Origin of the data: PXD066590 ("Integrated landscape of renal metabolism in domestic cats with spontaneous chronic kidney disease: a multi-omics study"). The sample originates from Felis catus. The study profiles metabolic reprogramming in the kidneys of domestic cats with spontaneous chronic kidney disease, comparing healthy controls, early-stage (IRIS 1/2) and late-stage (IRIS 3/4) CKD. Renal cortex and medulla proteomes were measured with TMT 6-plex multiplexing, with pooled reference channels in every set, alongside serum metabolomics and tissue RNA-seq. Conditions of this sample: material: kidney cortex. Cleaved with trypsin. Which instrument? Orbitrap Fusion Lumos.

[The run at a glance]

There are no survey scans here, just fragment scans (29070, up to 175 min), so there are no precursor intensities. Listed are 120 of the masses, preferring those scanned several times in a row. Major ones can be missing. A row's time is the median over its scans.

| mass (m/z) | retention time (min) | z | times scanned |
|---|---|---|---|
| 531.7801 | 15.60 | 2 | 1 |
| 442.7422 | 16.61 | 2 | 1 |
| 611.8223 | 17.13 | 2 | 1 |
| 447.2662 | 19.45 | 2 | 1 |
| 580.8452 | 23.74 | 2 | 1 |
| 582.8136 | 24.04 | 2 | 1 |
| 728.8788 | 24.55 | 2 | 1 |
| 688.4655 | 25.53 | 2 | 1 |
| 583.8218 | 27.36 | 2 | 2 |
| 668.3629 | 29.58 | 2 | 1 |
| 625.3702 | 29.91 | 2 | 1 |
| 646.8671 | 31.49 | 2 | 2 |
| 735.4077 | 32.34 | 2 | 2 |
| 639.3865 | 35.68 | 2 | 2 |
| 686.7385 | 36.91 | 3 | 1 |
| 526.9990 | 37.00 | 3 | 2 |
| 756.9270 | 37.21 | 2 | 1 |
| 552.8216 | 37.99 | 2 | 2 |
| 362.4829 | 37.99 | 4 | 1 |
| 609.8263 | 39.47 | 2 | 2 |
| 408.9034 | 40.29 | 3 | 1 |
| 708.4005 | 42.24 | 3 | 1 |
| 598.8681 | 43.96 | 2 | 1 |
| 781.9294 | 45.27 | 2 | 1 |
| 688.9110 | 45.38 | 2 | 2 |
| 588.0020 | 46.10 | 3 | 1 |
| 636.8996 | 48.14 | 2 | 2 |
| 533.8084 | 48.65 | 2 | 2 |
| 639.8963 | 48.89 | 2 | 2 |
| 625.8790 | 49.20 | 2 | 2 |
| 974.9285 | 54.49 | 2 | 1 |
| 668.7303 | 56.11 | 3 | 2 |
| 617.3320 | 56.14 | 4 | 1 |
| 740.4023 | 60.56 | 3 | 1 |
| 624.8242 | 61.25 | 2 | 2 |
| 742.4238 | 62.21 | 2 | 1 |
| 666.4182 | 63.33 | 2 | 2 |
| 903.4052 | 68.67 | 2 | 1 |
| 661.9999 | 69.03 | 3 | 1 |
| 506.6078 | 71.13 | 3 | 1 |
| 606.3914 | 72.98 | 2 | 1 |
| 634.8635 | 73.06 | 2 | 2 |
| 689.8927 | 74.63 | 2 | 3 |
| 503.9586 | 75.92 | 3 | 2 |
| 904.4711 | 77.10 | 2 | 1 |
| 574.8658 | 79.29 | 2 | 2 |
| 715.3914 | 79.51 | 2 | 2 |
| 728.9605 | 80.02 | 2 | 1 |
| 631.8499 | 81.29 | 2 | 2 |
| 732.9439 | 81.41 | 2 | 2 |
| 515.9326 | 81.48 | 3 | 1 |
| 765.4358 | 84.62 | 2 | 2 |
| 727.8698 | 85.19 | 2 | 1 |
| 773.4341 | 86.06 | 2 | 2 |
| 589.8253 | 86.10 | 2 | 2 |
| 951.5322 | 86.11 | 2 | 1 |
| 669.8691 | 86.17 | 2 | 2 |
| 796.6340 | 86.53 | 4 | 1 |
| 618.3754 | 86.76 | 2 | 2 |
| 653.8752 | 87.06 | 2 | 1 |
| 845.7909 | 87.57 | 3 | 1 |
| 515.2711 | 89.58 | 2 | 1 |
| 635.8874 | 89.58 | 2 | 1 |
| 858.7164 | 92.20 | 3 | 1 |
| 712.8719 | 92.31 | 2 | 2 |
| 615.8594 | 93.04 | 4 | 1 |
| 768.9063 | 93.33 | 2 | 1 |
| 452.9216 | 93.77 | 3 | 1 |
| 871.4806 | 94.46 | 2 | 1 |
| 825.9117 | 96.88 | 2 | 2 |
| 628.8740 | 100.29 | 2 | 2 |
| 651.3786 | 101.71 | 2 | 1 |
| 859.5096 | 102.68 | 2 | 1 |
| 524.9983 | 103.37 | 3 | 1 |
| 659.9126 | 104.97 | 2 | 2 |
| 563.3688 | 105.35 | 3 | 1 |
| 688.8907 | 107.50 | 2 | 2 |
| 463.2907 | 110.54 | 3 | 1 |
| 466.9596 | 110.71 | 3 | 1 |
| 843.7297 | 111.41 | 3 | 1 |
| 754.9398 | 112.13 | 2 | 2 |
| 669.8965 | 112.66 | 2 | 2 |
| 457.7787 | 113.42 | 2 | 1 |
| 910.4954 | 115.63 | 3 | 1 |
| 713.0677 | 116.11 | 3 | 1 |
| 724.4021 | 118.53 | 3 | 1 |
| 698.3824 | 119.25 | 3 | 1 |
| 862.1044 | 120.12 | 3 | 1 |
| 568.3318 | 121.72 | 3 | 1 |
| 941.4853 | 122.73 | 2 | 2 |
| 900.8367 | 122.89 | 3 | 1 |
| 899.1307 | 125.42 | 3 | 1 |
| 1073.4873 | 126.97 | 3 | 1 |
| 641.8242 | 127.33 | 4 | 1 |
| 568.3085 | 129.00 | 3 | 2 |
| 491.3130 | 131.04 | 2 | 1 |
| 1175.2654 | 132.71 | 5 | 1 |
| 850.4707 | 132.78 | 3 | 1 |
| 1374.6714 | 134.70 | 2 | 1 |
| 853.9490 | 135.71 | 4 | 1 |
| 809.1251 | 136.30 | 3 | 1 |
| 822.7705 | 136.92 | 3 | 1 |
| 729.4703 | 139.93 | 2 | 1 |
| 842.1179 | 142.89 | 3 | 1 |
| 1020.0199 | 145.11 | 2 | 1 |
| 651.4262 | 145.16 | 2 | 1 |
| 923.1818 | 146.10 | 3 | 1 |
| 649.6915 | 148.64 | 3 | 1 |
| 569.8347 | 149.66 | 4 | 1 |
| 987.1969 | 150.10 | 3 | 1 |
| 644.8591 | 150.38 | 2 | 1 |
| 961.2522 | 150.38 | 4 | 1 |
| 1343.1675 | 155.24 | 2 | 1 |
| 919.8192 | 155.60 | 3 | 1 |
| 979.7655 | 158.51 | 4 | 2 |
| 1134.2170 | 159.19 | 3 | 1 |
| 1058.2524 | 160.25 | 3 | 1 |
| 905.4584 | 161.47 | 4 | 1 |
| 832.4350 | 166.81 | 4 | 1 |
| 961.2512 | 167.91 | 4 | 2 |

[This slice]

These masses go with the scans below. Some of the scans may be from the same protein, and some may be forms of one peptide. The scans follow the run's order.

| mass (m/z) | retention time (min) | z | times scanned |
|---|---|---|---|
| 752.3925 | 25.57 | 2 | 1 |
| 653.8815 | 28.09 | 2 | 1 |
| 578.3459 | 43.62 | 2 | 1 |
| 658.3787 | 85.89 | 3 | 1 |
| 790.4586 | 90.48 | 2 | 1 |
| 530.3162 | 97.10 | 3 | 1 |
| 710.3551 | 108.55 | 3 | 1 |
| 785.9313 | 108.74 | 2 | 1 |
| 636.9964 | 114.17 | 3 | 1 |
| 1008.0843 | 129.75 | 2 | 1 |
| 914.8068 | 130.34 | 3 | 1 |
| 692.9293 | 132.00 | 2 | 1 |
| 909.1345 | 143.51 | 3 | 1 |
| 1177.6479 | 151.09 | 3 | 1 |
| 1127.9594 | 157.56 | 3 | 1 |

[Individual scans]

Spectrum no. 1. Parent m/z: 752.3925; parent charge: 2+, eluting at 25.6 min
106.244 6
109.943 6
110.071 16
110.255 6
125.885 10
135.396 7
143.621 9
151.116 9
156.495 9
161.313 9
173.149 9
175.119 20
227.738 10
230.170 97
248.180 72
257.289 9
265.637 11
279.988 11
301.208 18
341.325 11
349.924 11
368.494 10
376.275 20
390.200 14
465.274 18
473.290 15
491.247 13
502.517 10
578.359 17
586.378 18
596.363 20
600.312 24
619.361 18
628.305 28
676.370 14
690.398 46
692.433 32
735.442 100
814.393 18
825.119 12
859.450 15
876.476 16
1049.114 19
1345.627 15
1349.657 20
Identified fragments:
230.170: cleaved tag
690.398: y5
628.305: b3
600.312: a3
376.275: y1
619.361: y4
814.393: b4
110.071: imm. H
876.476: y6
859.450: y6-NH3
473.290: y3-NH3
390.200: b1
491.247: b2
Suggested sequence: [TMT6plex]-C[Carbamidomethyl]THWAEGGK[TMT6plex] (confident, 99%)
Protein: C-1-tetrahydrofolate synthase, cytoplasmic (MTHFD1, A0ABI8A560)

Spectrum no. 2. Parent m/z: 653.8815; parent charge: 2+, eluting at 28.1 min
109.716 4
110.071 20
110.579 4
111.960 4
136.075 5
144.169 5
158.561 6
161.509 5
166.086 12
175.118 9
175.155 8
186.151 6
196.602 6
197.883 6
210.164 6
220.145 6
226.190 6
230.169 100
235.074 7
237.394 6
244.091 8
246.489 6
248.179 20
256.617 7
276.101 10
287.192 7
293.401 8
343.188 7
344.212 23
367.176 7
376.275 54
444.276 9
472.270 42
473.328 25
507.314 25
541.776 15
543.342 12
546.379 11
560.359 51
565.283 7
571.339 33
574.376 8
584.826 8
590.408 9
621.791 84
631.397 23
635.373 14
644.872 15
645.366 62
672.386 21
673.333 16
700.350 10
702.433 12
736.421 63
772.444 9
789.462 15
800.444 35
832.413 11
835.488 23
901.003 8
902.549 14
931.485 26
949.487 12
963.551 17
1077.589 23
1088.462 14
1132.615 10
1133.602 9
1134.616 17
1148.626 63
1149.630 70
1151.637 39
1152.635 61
Identified fragments:
230.169: cleaved tag
736.421: y4
645.366: precursor-NH3++
376.275: y1
472.270: b2
800.444: b5
571.339: b3
931.485: b6
507.314: y2
344.212: b1
835.488: y5
672.386: b4
963.551: y6
644.872: precursor-H2O++
635.373: y3
543.342: a3
444.276: a2
772.444: a5
Suggested sequence: [TMT6plex]-NQVTQMK[TMT6plex] (confident, 99%)
Protein: C-1-tetrahydrofolate synthase, cytoplasmic (MTHFD1, A0ABI8A560)

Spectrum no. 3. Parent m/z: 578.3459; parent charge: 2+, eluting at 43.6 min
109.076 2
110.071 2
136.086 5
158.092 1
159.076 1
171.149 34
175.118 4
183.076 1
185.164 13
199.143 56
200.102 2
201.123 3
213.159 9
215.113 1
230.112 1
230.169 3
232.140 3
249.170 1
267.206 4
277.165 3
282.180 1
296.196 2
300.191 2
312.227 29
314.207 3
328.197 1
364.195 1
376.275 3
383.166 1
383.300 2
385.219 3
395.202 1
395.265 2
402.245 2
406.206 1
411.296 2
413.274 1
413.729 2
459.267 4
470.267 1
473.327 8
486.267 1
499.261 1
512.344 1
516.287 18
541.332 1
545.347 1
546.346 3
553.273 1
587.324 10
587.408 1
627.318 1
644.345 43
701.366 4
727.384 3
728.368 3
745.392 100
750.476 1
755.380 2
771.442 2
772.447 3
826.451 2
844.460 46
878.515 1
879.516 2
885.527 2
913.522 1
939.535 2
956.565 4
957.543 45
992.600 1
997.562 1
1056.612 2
Identified fragments: none
Suggested sequence: no confident match

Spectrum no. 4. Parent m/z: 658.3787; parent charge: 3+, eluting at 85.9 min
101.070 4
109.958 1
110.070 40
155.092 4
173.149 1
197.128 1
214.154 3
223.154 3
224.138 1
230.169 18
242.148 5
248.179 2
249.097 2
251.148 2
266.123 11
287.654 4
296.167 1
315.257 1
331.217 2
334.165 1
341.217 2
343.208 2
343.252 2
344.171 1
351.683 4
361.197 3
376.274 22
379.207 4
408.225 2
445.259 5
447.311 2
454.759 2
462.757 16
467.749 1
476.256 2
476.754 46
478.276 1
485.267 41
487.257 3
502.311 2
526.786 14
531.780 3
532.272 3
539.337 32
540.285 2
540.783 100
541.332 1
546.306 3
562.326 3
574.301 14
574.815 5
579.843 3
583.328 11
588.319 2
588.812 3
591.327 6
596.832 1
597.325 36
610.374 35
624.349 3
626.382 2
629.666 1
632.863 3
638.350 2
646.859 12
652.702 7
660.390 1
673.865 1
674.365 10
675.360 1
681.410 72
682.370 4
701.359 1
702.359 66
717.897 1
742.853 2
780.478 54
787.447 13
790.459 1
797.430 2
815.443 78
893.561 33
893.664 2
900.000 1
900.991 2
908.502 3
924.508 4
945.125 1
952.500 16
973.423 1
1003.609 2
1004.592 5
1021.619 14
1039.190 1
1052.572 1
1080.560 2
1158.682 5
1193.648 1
Identified fragments:
540.783: b7++
815.443: b5
681.410: y4
702.359: b4
780.478: y5
476.754: b6++
110.070: imm. H
597.325: b8++
610.374: y3
893.561: y6
539.337: y2
376.274: y1
230.169: cleaved tag
952.500: b6
574.301: b3
1021.619: y7
787.447: a5
646.859: b9++
266.123: int(HQ)
674.365: a4
652.702: precursor-NH3+++
1158.682: y8
445.259: b2
242.148: int(QI)
1004.592: y7-NH3
924.508: a6
101.070: imm. Q
379.207: int(QIH)
588.812: b8-NH3++
546.306: a3
579.843: y8++
531.780: b7-H2O++
223.154: int(IH-CO)
214.154: int(QI-CO)
532.272: b7-NH3++
331.217: b1
638.350: b9-NH3++
341.217: int(QLV)
251.148: int(IH)
1080.560: b7
588.319: b8-H2O++
797.430: b5-H2O
717.897: b11++
673.865: b10-NH3++
478.276: int(HQLV)
1193.648: b8
467.749: b6-H2O++
Suggested sequence: [TMT6plex]-TNEQIHQLVAAYK[TMT6plex] (confident, 99%)
Protein: Annexin (ANXA6, A0ABI7Y8N5)

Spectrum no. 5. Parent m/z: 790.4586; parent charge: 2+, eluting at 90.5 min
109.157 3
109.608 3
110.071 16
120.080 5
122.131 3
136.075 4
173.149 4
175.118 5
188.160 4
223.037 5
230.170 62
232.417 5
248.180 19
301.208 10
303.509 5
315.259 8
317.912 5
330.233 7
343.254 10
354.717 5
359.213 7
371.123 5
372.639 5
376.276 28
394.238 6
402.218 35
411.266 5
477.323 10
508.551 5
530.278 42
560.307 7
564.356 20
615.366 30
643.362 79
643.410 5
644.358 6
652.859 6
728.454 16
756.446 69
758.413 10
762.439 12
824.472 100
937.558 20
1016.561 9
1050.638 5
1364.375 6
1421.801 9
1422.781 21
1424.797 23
Identified fragments:
824.472: y5
643.362: b4
756.446: b5
230.170: cleaved tag
530.278: b3
402.218: b2
615.366: a4
376.276: y1
937.558: y6
564.356: y3
728.454: a5
477.323: y2
1016.561: b7
1050.638: y7
136.075: imm. Y
Suggested sequence: [TMT6plex]-GDQLLPYSTK[TMT6plex] (confident, 99%)
Protein: Transmembrane protein 43 (TMEM43, A0ABI7XBY5)

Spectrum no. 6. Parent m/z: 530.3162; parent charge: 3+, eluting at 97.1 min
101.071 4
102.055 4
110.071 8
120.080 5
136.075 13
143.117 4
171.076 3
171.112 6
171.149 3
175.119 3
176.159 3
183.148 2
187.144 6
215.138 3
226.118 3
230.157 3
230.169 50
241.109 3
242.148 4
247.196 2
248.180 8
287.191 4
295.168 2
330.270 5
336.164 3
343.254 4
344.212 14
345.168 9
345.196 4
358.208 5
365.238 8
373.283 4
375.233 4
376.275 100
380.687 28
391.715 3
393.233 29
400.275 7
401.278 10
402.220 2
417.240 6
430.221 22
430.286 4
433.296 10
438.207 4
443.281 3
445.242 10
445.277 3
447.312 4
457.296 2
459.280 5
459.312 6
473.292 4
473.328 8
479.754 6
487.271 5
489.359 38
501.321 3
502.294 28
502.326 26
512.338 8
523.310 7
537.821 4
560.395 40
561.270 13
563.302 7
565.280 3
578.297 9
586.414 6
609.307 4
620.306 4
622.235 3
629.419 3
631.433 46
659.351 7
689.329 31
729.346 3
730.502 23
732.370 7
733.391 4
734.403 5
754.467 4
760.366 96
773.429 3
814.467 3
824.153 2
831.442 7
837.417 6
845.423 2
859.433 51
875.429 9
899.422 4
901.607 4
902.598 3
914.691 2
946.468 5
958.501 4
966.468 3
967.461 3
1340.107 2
Identified fragments:
376.275: y1
760.366: b5
859.433: b6
230.169: cleaved tag
631.433: y4
560.395: y3
489.359: y2
689.329: b4
730.502: y5
561.270: b3
831.442: a6
732.370: a5
171.112: int(AV)
242.148: int(VAA)
345.196: b1
143.117: int(AV-CO)
101.071: imm. Q
958.501: b7
Suggested sequence: [TMT6plex]-DTDQAVVAALK[TMT6plex] (confident, 99%)
Protein: Glutathione hydrolase (GGT1, A0ABI7Z0N0)

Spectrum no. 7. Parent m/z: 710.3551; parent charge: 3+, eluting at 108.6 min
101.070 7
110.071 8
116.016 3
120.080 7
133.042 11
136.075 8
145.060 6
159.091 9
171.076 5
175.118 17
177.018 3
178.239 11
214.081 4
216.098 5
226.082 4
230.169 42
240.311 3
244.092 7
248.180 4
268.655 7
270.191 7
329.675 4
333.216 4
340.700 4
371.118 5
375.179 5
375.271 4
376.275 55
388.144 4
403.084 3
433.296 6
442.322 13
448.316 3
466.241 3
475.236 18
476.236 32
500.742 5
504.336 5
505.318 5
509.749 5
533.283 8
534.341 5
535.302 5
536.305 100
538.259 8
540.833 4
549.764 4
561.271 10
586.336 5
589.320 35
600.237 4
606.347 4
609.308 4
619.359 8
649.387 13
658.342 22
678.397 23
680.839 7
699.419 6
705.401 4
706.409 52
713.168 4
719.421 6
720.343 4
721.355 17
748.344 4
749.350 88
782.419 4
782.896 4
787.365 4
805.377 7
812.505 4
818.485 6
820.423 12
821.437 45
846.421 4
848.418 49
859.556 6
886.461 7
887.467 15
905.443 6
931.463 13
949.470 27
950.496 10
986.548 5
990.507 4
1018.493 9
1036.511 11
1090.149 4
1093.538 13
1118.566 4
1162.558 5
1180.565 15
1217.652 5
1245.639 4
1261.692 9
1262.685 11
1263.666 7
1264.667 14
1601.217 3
Identified fragments:
536.305: y2
749.350: b4
376.275: y1
706.409: y4
848.418: b5
821.437: y5
230.169: cleaved tag
589.320: b3
476.236: b2
949.470: b6
721.355: a4
649.387: y3
931.463: b6-H2O
820.423: a5
133.042: imm. C(cam)
1018.493: b7-H2O
101.070: imm. Q
268.655: y2++
244.092: int(QD)
145.060: int(SG)
216.098: int(SQ)
333.216: a1
388.144: int(GSQD)
466.241: y6-H2O++
Suggested sequence: [TMT6plex]-MDLC[Carbamidomethyl]VTSGSQDGLC[Carbamidomethyl]K[TMT6plex] (confident, 99%)
Protein: Aminotransferase class I/classII large domain-containing protein (AADAT, A0ABI7WUM6)

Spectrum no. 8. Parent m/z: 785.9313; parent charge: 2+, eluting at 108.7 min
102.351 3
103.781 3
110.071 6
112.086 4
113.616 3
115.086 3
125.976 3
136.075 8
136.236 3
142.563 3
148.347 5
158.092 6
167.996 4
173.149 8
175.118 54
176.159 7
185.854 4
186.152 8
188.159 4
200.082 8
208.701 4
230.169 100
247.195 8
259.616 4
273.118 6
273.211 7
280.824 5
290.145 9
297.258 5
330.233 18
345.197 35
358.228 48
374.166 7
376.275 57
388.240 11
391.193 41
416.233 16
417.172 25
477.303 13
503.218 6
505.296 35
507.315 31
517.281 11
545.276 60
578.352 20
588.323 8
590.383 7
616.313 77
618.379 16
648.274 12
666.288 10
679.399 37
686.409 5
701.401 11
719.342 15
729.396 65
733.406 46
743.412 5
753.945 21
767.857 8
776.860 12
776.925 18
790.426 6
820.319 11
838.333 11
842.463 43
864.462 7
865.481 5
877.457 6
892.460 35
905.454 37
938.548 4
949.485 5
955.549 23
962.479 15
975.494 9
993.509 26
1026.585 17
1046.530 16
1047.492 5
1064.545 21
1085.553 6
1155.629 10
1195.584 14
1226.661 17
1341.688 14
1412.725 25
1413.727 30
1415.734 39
Identified fragments:
230.169: cleaved tag
616.313: b4
729.396: b5
545.276: b3
376.275: y1
842.463: y5
679.399: y4
892.460: b6
345.197: b1
507.315: y2
993.509: b7
955.549: y6
1064.545: b8
578.352: y3
776.925: precursor-H2O++
1226.661: y9
1026.585: y7
1046.530: b8-H2O
416.233: b2
1195.584: b9
517.281: a3
701.401: a5
388.240: a2
1155.629: y8
975.494: b7-H2O
136.075: imm. Y
864.462: a6
Suggested sequence: [TMT6plex]-DAEALYTAMK[TMT6plex] (confident, 99%)
Protein: Annexin (ANXA6, A0ABI7Y8N5)

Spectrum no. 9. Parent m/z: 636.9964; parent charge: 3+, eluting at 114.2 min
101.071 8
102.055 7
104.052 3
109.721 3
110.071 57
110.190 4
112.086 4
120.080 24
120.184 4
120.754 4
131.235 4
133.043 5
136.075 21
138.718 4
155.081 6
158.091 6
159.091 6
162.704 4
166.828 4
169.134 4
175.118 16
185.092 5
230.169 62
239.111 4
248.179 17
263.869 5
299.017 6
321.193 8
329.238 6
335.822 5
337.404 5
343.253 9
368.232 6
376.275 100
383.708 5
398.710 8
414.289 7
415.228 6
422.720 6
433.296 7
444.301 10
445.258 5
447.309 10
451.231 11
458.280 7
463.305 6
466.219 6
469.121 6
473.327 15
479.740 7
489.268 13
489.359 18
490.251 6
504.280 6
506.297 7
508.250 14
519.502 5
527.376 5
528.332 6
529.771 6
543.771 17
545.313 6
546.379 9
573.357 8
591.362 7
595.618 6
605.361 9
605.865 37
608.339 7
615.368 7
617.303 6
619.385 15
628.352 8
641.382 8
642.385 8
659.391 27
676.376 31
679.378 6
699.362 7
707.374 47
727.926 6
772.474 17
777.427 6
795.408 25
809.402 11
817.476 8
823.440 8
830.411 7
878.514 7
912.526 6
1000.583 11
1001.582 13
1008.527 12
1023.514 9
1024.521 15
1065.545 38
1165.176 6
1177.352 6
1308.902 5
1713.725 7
Identified fragments:
230.169: cleaved tag
110.071: imm. H
707.374: b4
1065.545: y11
676.376: y6
120.080: imm. F
543.771: b9++
175.118: y1
508.250: b8++
489.268: b2
1008.527: y10
451.231: b6++
823.440: y7
608.339: a3
479.740: b7++
830.411: b14-H2O++
329.238: b1
158.091: y1-NH3
617.303: b10++
415.228: y4-NH3
422.720: b5++
679.378: a4
133.043: imm. C(cam)
112.086: imm. R-NH3
Suggested sequence: [TMT6plex]-VC[Carbamidomethyl]FAHGGGAFPFTVGR (confident, 99%)
Protein: 2-amino-3-carboxymuconate-6-semialdehyde decarboxylase (ACMSD, A0ABI7Y5Y0)

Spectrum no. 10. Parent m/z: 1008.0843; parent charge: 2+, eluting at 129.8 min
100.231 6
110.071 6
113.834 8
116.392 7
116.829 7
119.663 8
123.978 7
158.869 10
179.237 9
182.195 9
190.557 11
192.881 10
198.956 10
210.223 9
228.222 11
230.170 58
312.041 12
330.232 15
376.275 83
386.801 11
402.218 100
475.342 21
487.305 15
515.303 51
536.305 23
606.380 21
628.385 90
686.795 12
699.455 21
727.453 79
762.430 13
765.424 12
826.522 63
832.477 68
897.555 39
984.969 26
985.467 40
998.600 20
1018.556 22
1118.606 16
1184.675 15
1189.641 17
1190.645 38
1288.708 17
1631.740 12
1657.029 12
Identified fragments:
402.218: b2
628.385: b4
376.275: y1
727.453: b5
832.477: y5
826.522: b6
230.170: cleaved tag
515.303: b3
897.555: b7
475.342: y2
699.455: a5
606.380: y3
998.600: b8
1189.641: y9
1288.708: y10
1118.606: y8
487.305: a3
Suggested sequence: [TMT6plex]-GDILVVATGQPEMVK[TMT6plex] (confident, 99%)
Protein: C-1-tetrahydrofolate synthase, cytoplasmic (MTHFD1, A0ABI8A560)

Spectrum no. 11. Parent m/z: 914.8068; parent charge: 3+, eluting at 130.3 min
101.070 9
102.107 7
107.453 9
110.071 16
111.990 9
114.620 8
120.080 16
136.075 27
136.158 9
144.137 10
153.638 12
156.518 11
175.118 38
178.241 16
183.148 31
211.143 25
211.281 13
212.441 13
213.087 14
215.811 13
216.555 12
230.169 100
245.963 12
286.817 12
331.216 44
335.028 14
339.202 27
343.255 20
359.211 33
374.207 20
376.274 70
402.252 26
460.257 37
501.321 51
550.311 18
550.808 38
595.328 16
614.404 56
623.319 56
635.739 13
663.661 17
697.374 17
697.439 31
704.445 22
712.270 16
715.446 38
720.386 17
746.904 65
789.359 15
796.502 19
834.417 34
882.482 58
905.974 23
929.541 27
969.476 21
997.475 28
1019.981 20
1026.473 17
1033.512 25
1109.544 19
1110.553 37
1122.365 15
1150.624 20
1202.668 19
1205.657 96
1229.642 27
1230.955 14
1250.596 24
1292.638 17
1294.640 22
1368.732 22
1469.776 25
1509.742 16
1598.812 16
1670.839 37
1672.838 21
Identified fragments:
230.169: cleaved tag
376.274: y1
614.404: b4
501.321: b3
331.216: b1
715.446: b5
1110.553: y7-CH4SO isotope
697.439: b5-H2O
929.541: b7
1229.642: b10
339.202: int(PIQ)
402.252: b2
796.502: b6-H2O
1109.544: y7-CH4SO
1026.473: y6
120.080: imm. F
101.070: imm. Q
Suggested sequence: [TMT6plex]-TAVITVDNGEPIQFNEEMM[Oxidation]K[TMT6plex] as its M+2 isotope (tentative, 50%); or [TMT6plex]-TAVITVDNGEPIQFNEEM[Oxidation]MK[TMT6plex] as its M+2 isotope (doubtful, 35%)
Protein: Aminotransferase class I/classII large domain-containing protein (AADAT, A0ABI7WUM6)

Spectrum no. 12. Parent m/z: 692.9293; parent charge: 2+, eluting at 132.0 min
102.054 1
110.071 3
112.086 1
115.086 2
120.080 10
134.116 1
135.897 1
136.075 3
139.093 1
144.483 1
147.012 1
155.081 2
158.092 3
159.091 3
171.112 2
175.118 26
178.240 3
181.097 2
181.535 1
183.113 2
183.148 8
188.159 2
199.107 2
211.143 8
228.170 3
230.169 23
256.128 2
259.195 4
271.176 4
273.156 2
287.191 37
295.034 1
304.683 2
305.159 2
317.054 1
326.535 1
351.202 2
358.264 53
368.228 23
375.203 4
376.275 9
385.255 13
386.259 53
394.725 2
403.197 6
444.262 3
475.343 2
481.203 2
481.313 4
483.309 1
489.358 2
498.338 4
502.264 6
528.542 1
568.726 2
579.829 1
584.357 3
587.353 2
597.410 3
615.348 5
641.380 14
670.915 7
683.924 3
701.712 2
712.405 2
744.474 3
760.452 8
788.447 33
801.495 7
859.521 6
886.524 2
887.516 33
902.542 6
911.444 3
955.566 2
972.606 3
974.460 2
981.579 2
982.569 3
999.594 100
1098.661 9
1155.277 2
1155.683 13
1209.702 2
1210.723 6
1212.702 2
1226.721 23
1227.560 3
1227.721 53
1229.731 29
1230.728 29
Identified fragments:
999.594: y9
358.264: a2
386.259: b2
287.191: b1
788.447: b6
887.516: b7
175.118: y1
368.228: y3-NH3
230.169: cleaved tag
641.380: b5
385.255: y3
120.080: imm. F
1098.661: y10
183.148: int(LP-CO)
760.452: a6
211.143: int(LP)
801.495: y7
902.542: y8
403.197: int(PTGF)
502.264: int(PTGFV)
859.521: a7
615.348: int(PTGFVL)
481.313: y4-NH3
259.195: a1
498.338: y4
271.176: y2-NH3
744.474: y6
683.924: precursor-H2O++
982.569: y9-NH3
158.092: y1-NH3
597.410: y5
584.357: b4
981.579: y9-H2O
199.107: int(PT)
171.112: int(PT-CO)
256.128: int(PTG)
181.097: int(PT-H2O)
483.309: b3
112.086: imm. R-NH3
Suggested sequence: [TMT6plex]-GVPTGFVLPIR (confident, 99%)
Protein: C-1-tetrahydrofolate synthase, cytoplasmic (MTHFD1, A0ABI8A560)

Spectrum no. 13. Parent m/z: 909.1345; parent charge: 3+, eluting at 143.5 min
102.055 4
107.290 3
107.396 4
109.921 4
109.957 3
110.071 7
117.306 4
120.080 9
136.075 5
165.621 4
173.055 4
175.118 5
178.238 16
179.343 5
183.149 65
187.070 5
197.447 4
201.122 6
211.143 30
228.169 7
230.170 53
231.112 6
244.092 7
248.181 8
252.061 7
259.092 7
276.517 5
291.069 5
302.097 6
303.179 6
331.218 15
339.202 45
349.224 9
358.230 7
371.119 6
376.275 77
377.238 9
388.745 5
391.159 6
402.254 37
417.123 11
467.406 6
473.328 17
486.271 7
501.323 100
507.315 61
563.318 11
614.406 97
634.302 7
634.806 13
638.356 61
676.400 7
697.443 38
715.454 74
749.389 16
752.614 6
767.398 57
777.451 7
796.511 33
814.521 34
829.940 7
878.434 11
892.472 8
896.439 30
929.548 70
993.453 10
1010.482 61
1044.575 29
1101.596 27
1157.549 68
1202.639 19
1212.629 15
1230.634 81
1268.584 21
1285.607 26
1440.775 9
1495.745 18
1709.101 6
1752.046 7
Identified fragments:
501.323: b3
614.406: b4
1230.634: b10
376.275: y1
715.454: b5
929.548: b7
1157.549: y7
183.149: int(PI-CO)
1010.482: y6
638.356: y3
507.315: y2
767.398: y4
230.170: cleaved tag
339.202: int(PIQ)
697.443: b5-H2O
402.254: b2
814.521: b6
796.511: b6-H2O
896.439: y5
211.143: int(PI)
1044.575: b8
1101.596: b9
1285.607: y8
1268.584: y8-NH3
1202.639: a10
1495.745: y10
473.328: a3
749.389: y4-H2O
1212.629: b10-H2O
331.218: b1
878.434: y5-H2O
417.123: int(DN[Deamidated]GE)
993.453: y6-NH3
1440.775: b12
120.080: imm. F
486.271: int(PIQF)
244.092: int(NE)
634.302: y8-H2O++
259.092: int(EE)
201.122: int(TV)
391.159: int(FNE)
302.097: int(N[Deamidated]GE)
187.070: int(GE)
173.055: int(N[Deamidated]G)
102.055: imm. E
Suggested sequence: [TMT6plex]-TAVITVDN[Deamidated]GEPIQFNEEMMK[TMT6plex] (confident, 99%)
Protein: Aminotransferase class I/classII large domain-containing protein (AADAT, A0ABI7WUM6)

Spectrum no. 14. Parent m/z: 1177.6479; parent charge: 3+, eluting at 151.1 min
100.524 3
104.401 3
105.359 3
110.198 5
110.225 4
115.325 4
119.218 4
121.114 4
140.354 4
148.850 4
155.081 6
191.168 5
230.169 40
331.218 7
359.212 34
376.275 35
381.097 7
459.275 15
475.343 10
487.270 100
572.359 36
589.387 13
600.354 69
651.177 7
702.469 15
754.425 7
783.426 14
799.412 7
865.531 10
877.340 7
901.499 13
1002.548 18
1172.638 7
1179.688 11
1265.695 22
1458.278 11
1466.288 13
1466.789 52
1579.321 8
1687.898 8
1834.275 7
Identified fragments:
487.270: b2
600.354: b3
230.169: cleaved tag
572.359: a3
376.275: y1
359.212: b1
1002.548: b7
459.275: a2
702.469: y4
783.426: y11++
1466.288: y25++
589.387: y3
901.499: b6
1179.688: y8
475.343: y2
865.531: y5
754.425: b5
331.218: a1
155.081: int(PG)
Suggested sequence: [TMT6plex]-EQIPGFTPGLAILQVGDRDDSNLYINVK[TMT6plex] (fairly confident, 90%)
Protein: C-1-tetrahydrofolate synthase, cytoplasmic (MTHFD1, A0ABI8A560)

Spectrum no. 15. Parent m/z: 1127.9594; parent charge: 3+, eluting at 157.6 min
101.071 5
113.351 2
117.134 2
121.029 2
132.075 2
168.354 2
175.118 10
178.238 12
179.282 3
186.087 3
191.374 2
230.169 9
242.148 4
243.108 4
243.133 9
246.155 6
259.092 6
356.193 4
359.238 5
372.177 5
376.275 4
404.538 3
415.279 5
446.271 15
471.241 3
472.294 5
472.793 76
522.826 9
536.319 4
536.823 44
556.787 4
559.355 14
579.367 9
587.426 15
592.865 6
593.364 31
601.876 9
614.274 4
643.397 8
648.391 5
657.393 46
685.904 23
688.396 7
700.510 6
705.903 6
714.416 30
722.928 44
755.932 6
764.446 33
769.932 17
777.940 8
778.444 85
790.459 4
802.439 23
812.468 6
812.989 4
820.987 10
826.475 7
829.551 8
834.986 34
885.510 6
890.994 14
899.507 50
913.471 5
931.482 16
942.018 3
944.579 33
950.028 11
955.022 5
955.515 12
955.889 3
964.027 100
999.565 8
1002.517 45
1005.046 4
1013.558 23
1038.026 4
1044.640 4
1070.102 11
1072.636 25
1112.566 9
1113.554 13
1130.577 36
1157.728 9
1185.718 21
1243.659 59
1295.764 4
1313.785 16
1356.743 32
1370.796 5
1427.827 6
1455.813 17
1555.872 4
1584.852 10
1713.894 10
Identified fragments:
964.027: b13++
778.444: b10++
472.793: b4++
1243.659: y11
899.507: b12++
657.393: b7++
1002.517: y9
536.823: b5++
1130.577: y10
834.986: b11++
944.579: b4
1356.743: y12
593.364: b6++
714.416: b9++
1072.636: b5
1013.558: b14++
802.439: y7
685.904: b8++
1185.718: b6
769.932: b10-NH3++
1455.813: y13
931.482: y8
1313.785: b7
446.271: y4
587.426: b1
890.994: b12-NH3++
559.355: y5
1113.554: y10-NH3
955.515: b13-NH3++
1070.102: b15++
175.118: y1
1713.894: y15
1584.852: y14
243.133: int(LE)
230.169: cleaved tag
1157.728: a6
1112.566: y10-H2O
829.551: b3
688.396: y6
826.475: b11-NH3++
700.510: b2
246.155: y2
259.092: int(EE)
1427.827: b9
705.903: b9-NH3++
955.022: b13-H2O++
372.177: int(LEE)
1370.796: b8
101.071: imm. Q
359.238: y3
913.471: y8-H2O
648.391: b7-H2O++
415.279: b3++
1044.640: a5
556.787: y10-H2O++
1005.046: b14-NH3++
243.108: int(QGG)
356.193: int(LQGG)
242.148: int(QL)
1555.872: b10
1295.764: b7-H2O
186.087: int(QG)
471.241: int(LEEV)
Suggested sequence: [TMT6plex]-K[TMT6plex]LEDQLQGGQLEEVILQAENELSLAR (confident, 99%)
Protein: NADH dehydrogenase [ubiquinone] 1 alpha subcomplex subunit 5 (NDUFA5, A0ABI7W182)

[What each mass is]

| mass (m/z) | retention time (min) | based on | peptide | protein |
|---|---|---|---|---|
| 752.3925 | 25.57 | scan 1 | [TMT6plex]-C[Carbamidomethyl]THWAEGGK[TMT6plex] | MTHFD1 |
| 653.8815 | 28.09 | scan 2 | [TMT6plex]-NQVTQMK[TMT6plex] | MTHFD1 |
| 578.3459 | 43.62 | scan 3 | unknown | - |
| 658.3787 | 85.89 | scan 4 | [TMT6plex]-TNEQIHQLVAAYK[TMT6plex] | ANXA6 |
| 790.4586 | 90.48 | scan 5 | [TMT6plex]-GDQLLPYSTK[TMT6plex] | TMEM43 |
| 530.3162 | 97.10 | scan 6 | [TMT6plex]-DTDQAVVAALK[TMT6plex] | GGT1 |
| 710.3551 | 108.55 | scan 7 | [TMT6plex]-MDLC[Carbamidomethyl]VTSGSQDGLC[Carbamidomethyl]K[TMT6plex] | AADAT |
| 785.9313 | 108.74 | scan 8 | [TMT6plex]-DAEALYTAMK[TMT6plex] | ANXA6 |
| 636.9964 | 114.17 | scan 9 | [TMT6plex]-VC[Carbamidomethyl]FAHGGGAFPFTVGR | ACMSD |
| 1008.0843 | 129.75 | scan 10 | [TMT6plex]-GDILVVATGQPEMVK[TMT6plex] | MTHFD1 |
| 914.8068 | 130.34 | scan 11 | [TMT6plex]-TAVITVDNGEPIQFNEEMM[Oxidation]K[TMT6plex] as its M+2 isotope (site uncertain) | AADAT |
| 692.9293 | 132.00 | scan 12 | [TMT6plex]-GVPTGFVLPIR | MTHFD1 |
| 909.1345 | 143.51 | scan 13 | [TMT6plex]-TAVITVDN[Deamidated]GEPIQFNEEMMK[TMT6plex] | AADAT |
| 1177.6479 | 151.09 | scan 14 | [TMT6plex]-EQIPGFTPGLAILQVGDRDDSNLYINVK[TMT6plex] | MTHFD1 |
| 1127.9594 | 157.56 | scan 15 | [TMT6plex]-K[TMT6plex]LEDQLQGGQLEEVILQAENELSLAR | NDUFA5 |

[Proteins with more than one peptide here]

- Scans 1, 2, 10, 12 and 14: 5 peptides of C-1-tetrahydrofolate synthase, cytoplasmic (MTHFD1, A0ABI8A560). These scans cover residues 22-56, 209-223, 785-793 and 879-889 of its 935 residues.
- Scans 4 and 8: 2 peptides of Annexin (ANXA6, A0ABI7Y8N5). These scans cover residues 92-101 and 190-202 of its 734 residues.
- Scans 7, 11 and 13: 2 peptides of Aminotransferase class I/classII large domain-containing protein (AADAT, A0ABI7WUM6). These scans cover residues 50-69 and 109-123 of its 425 residues.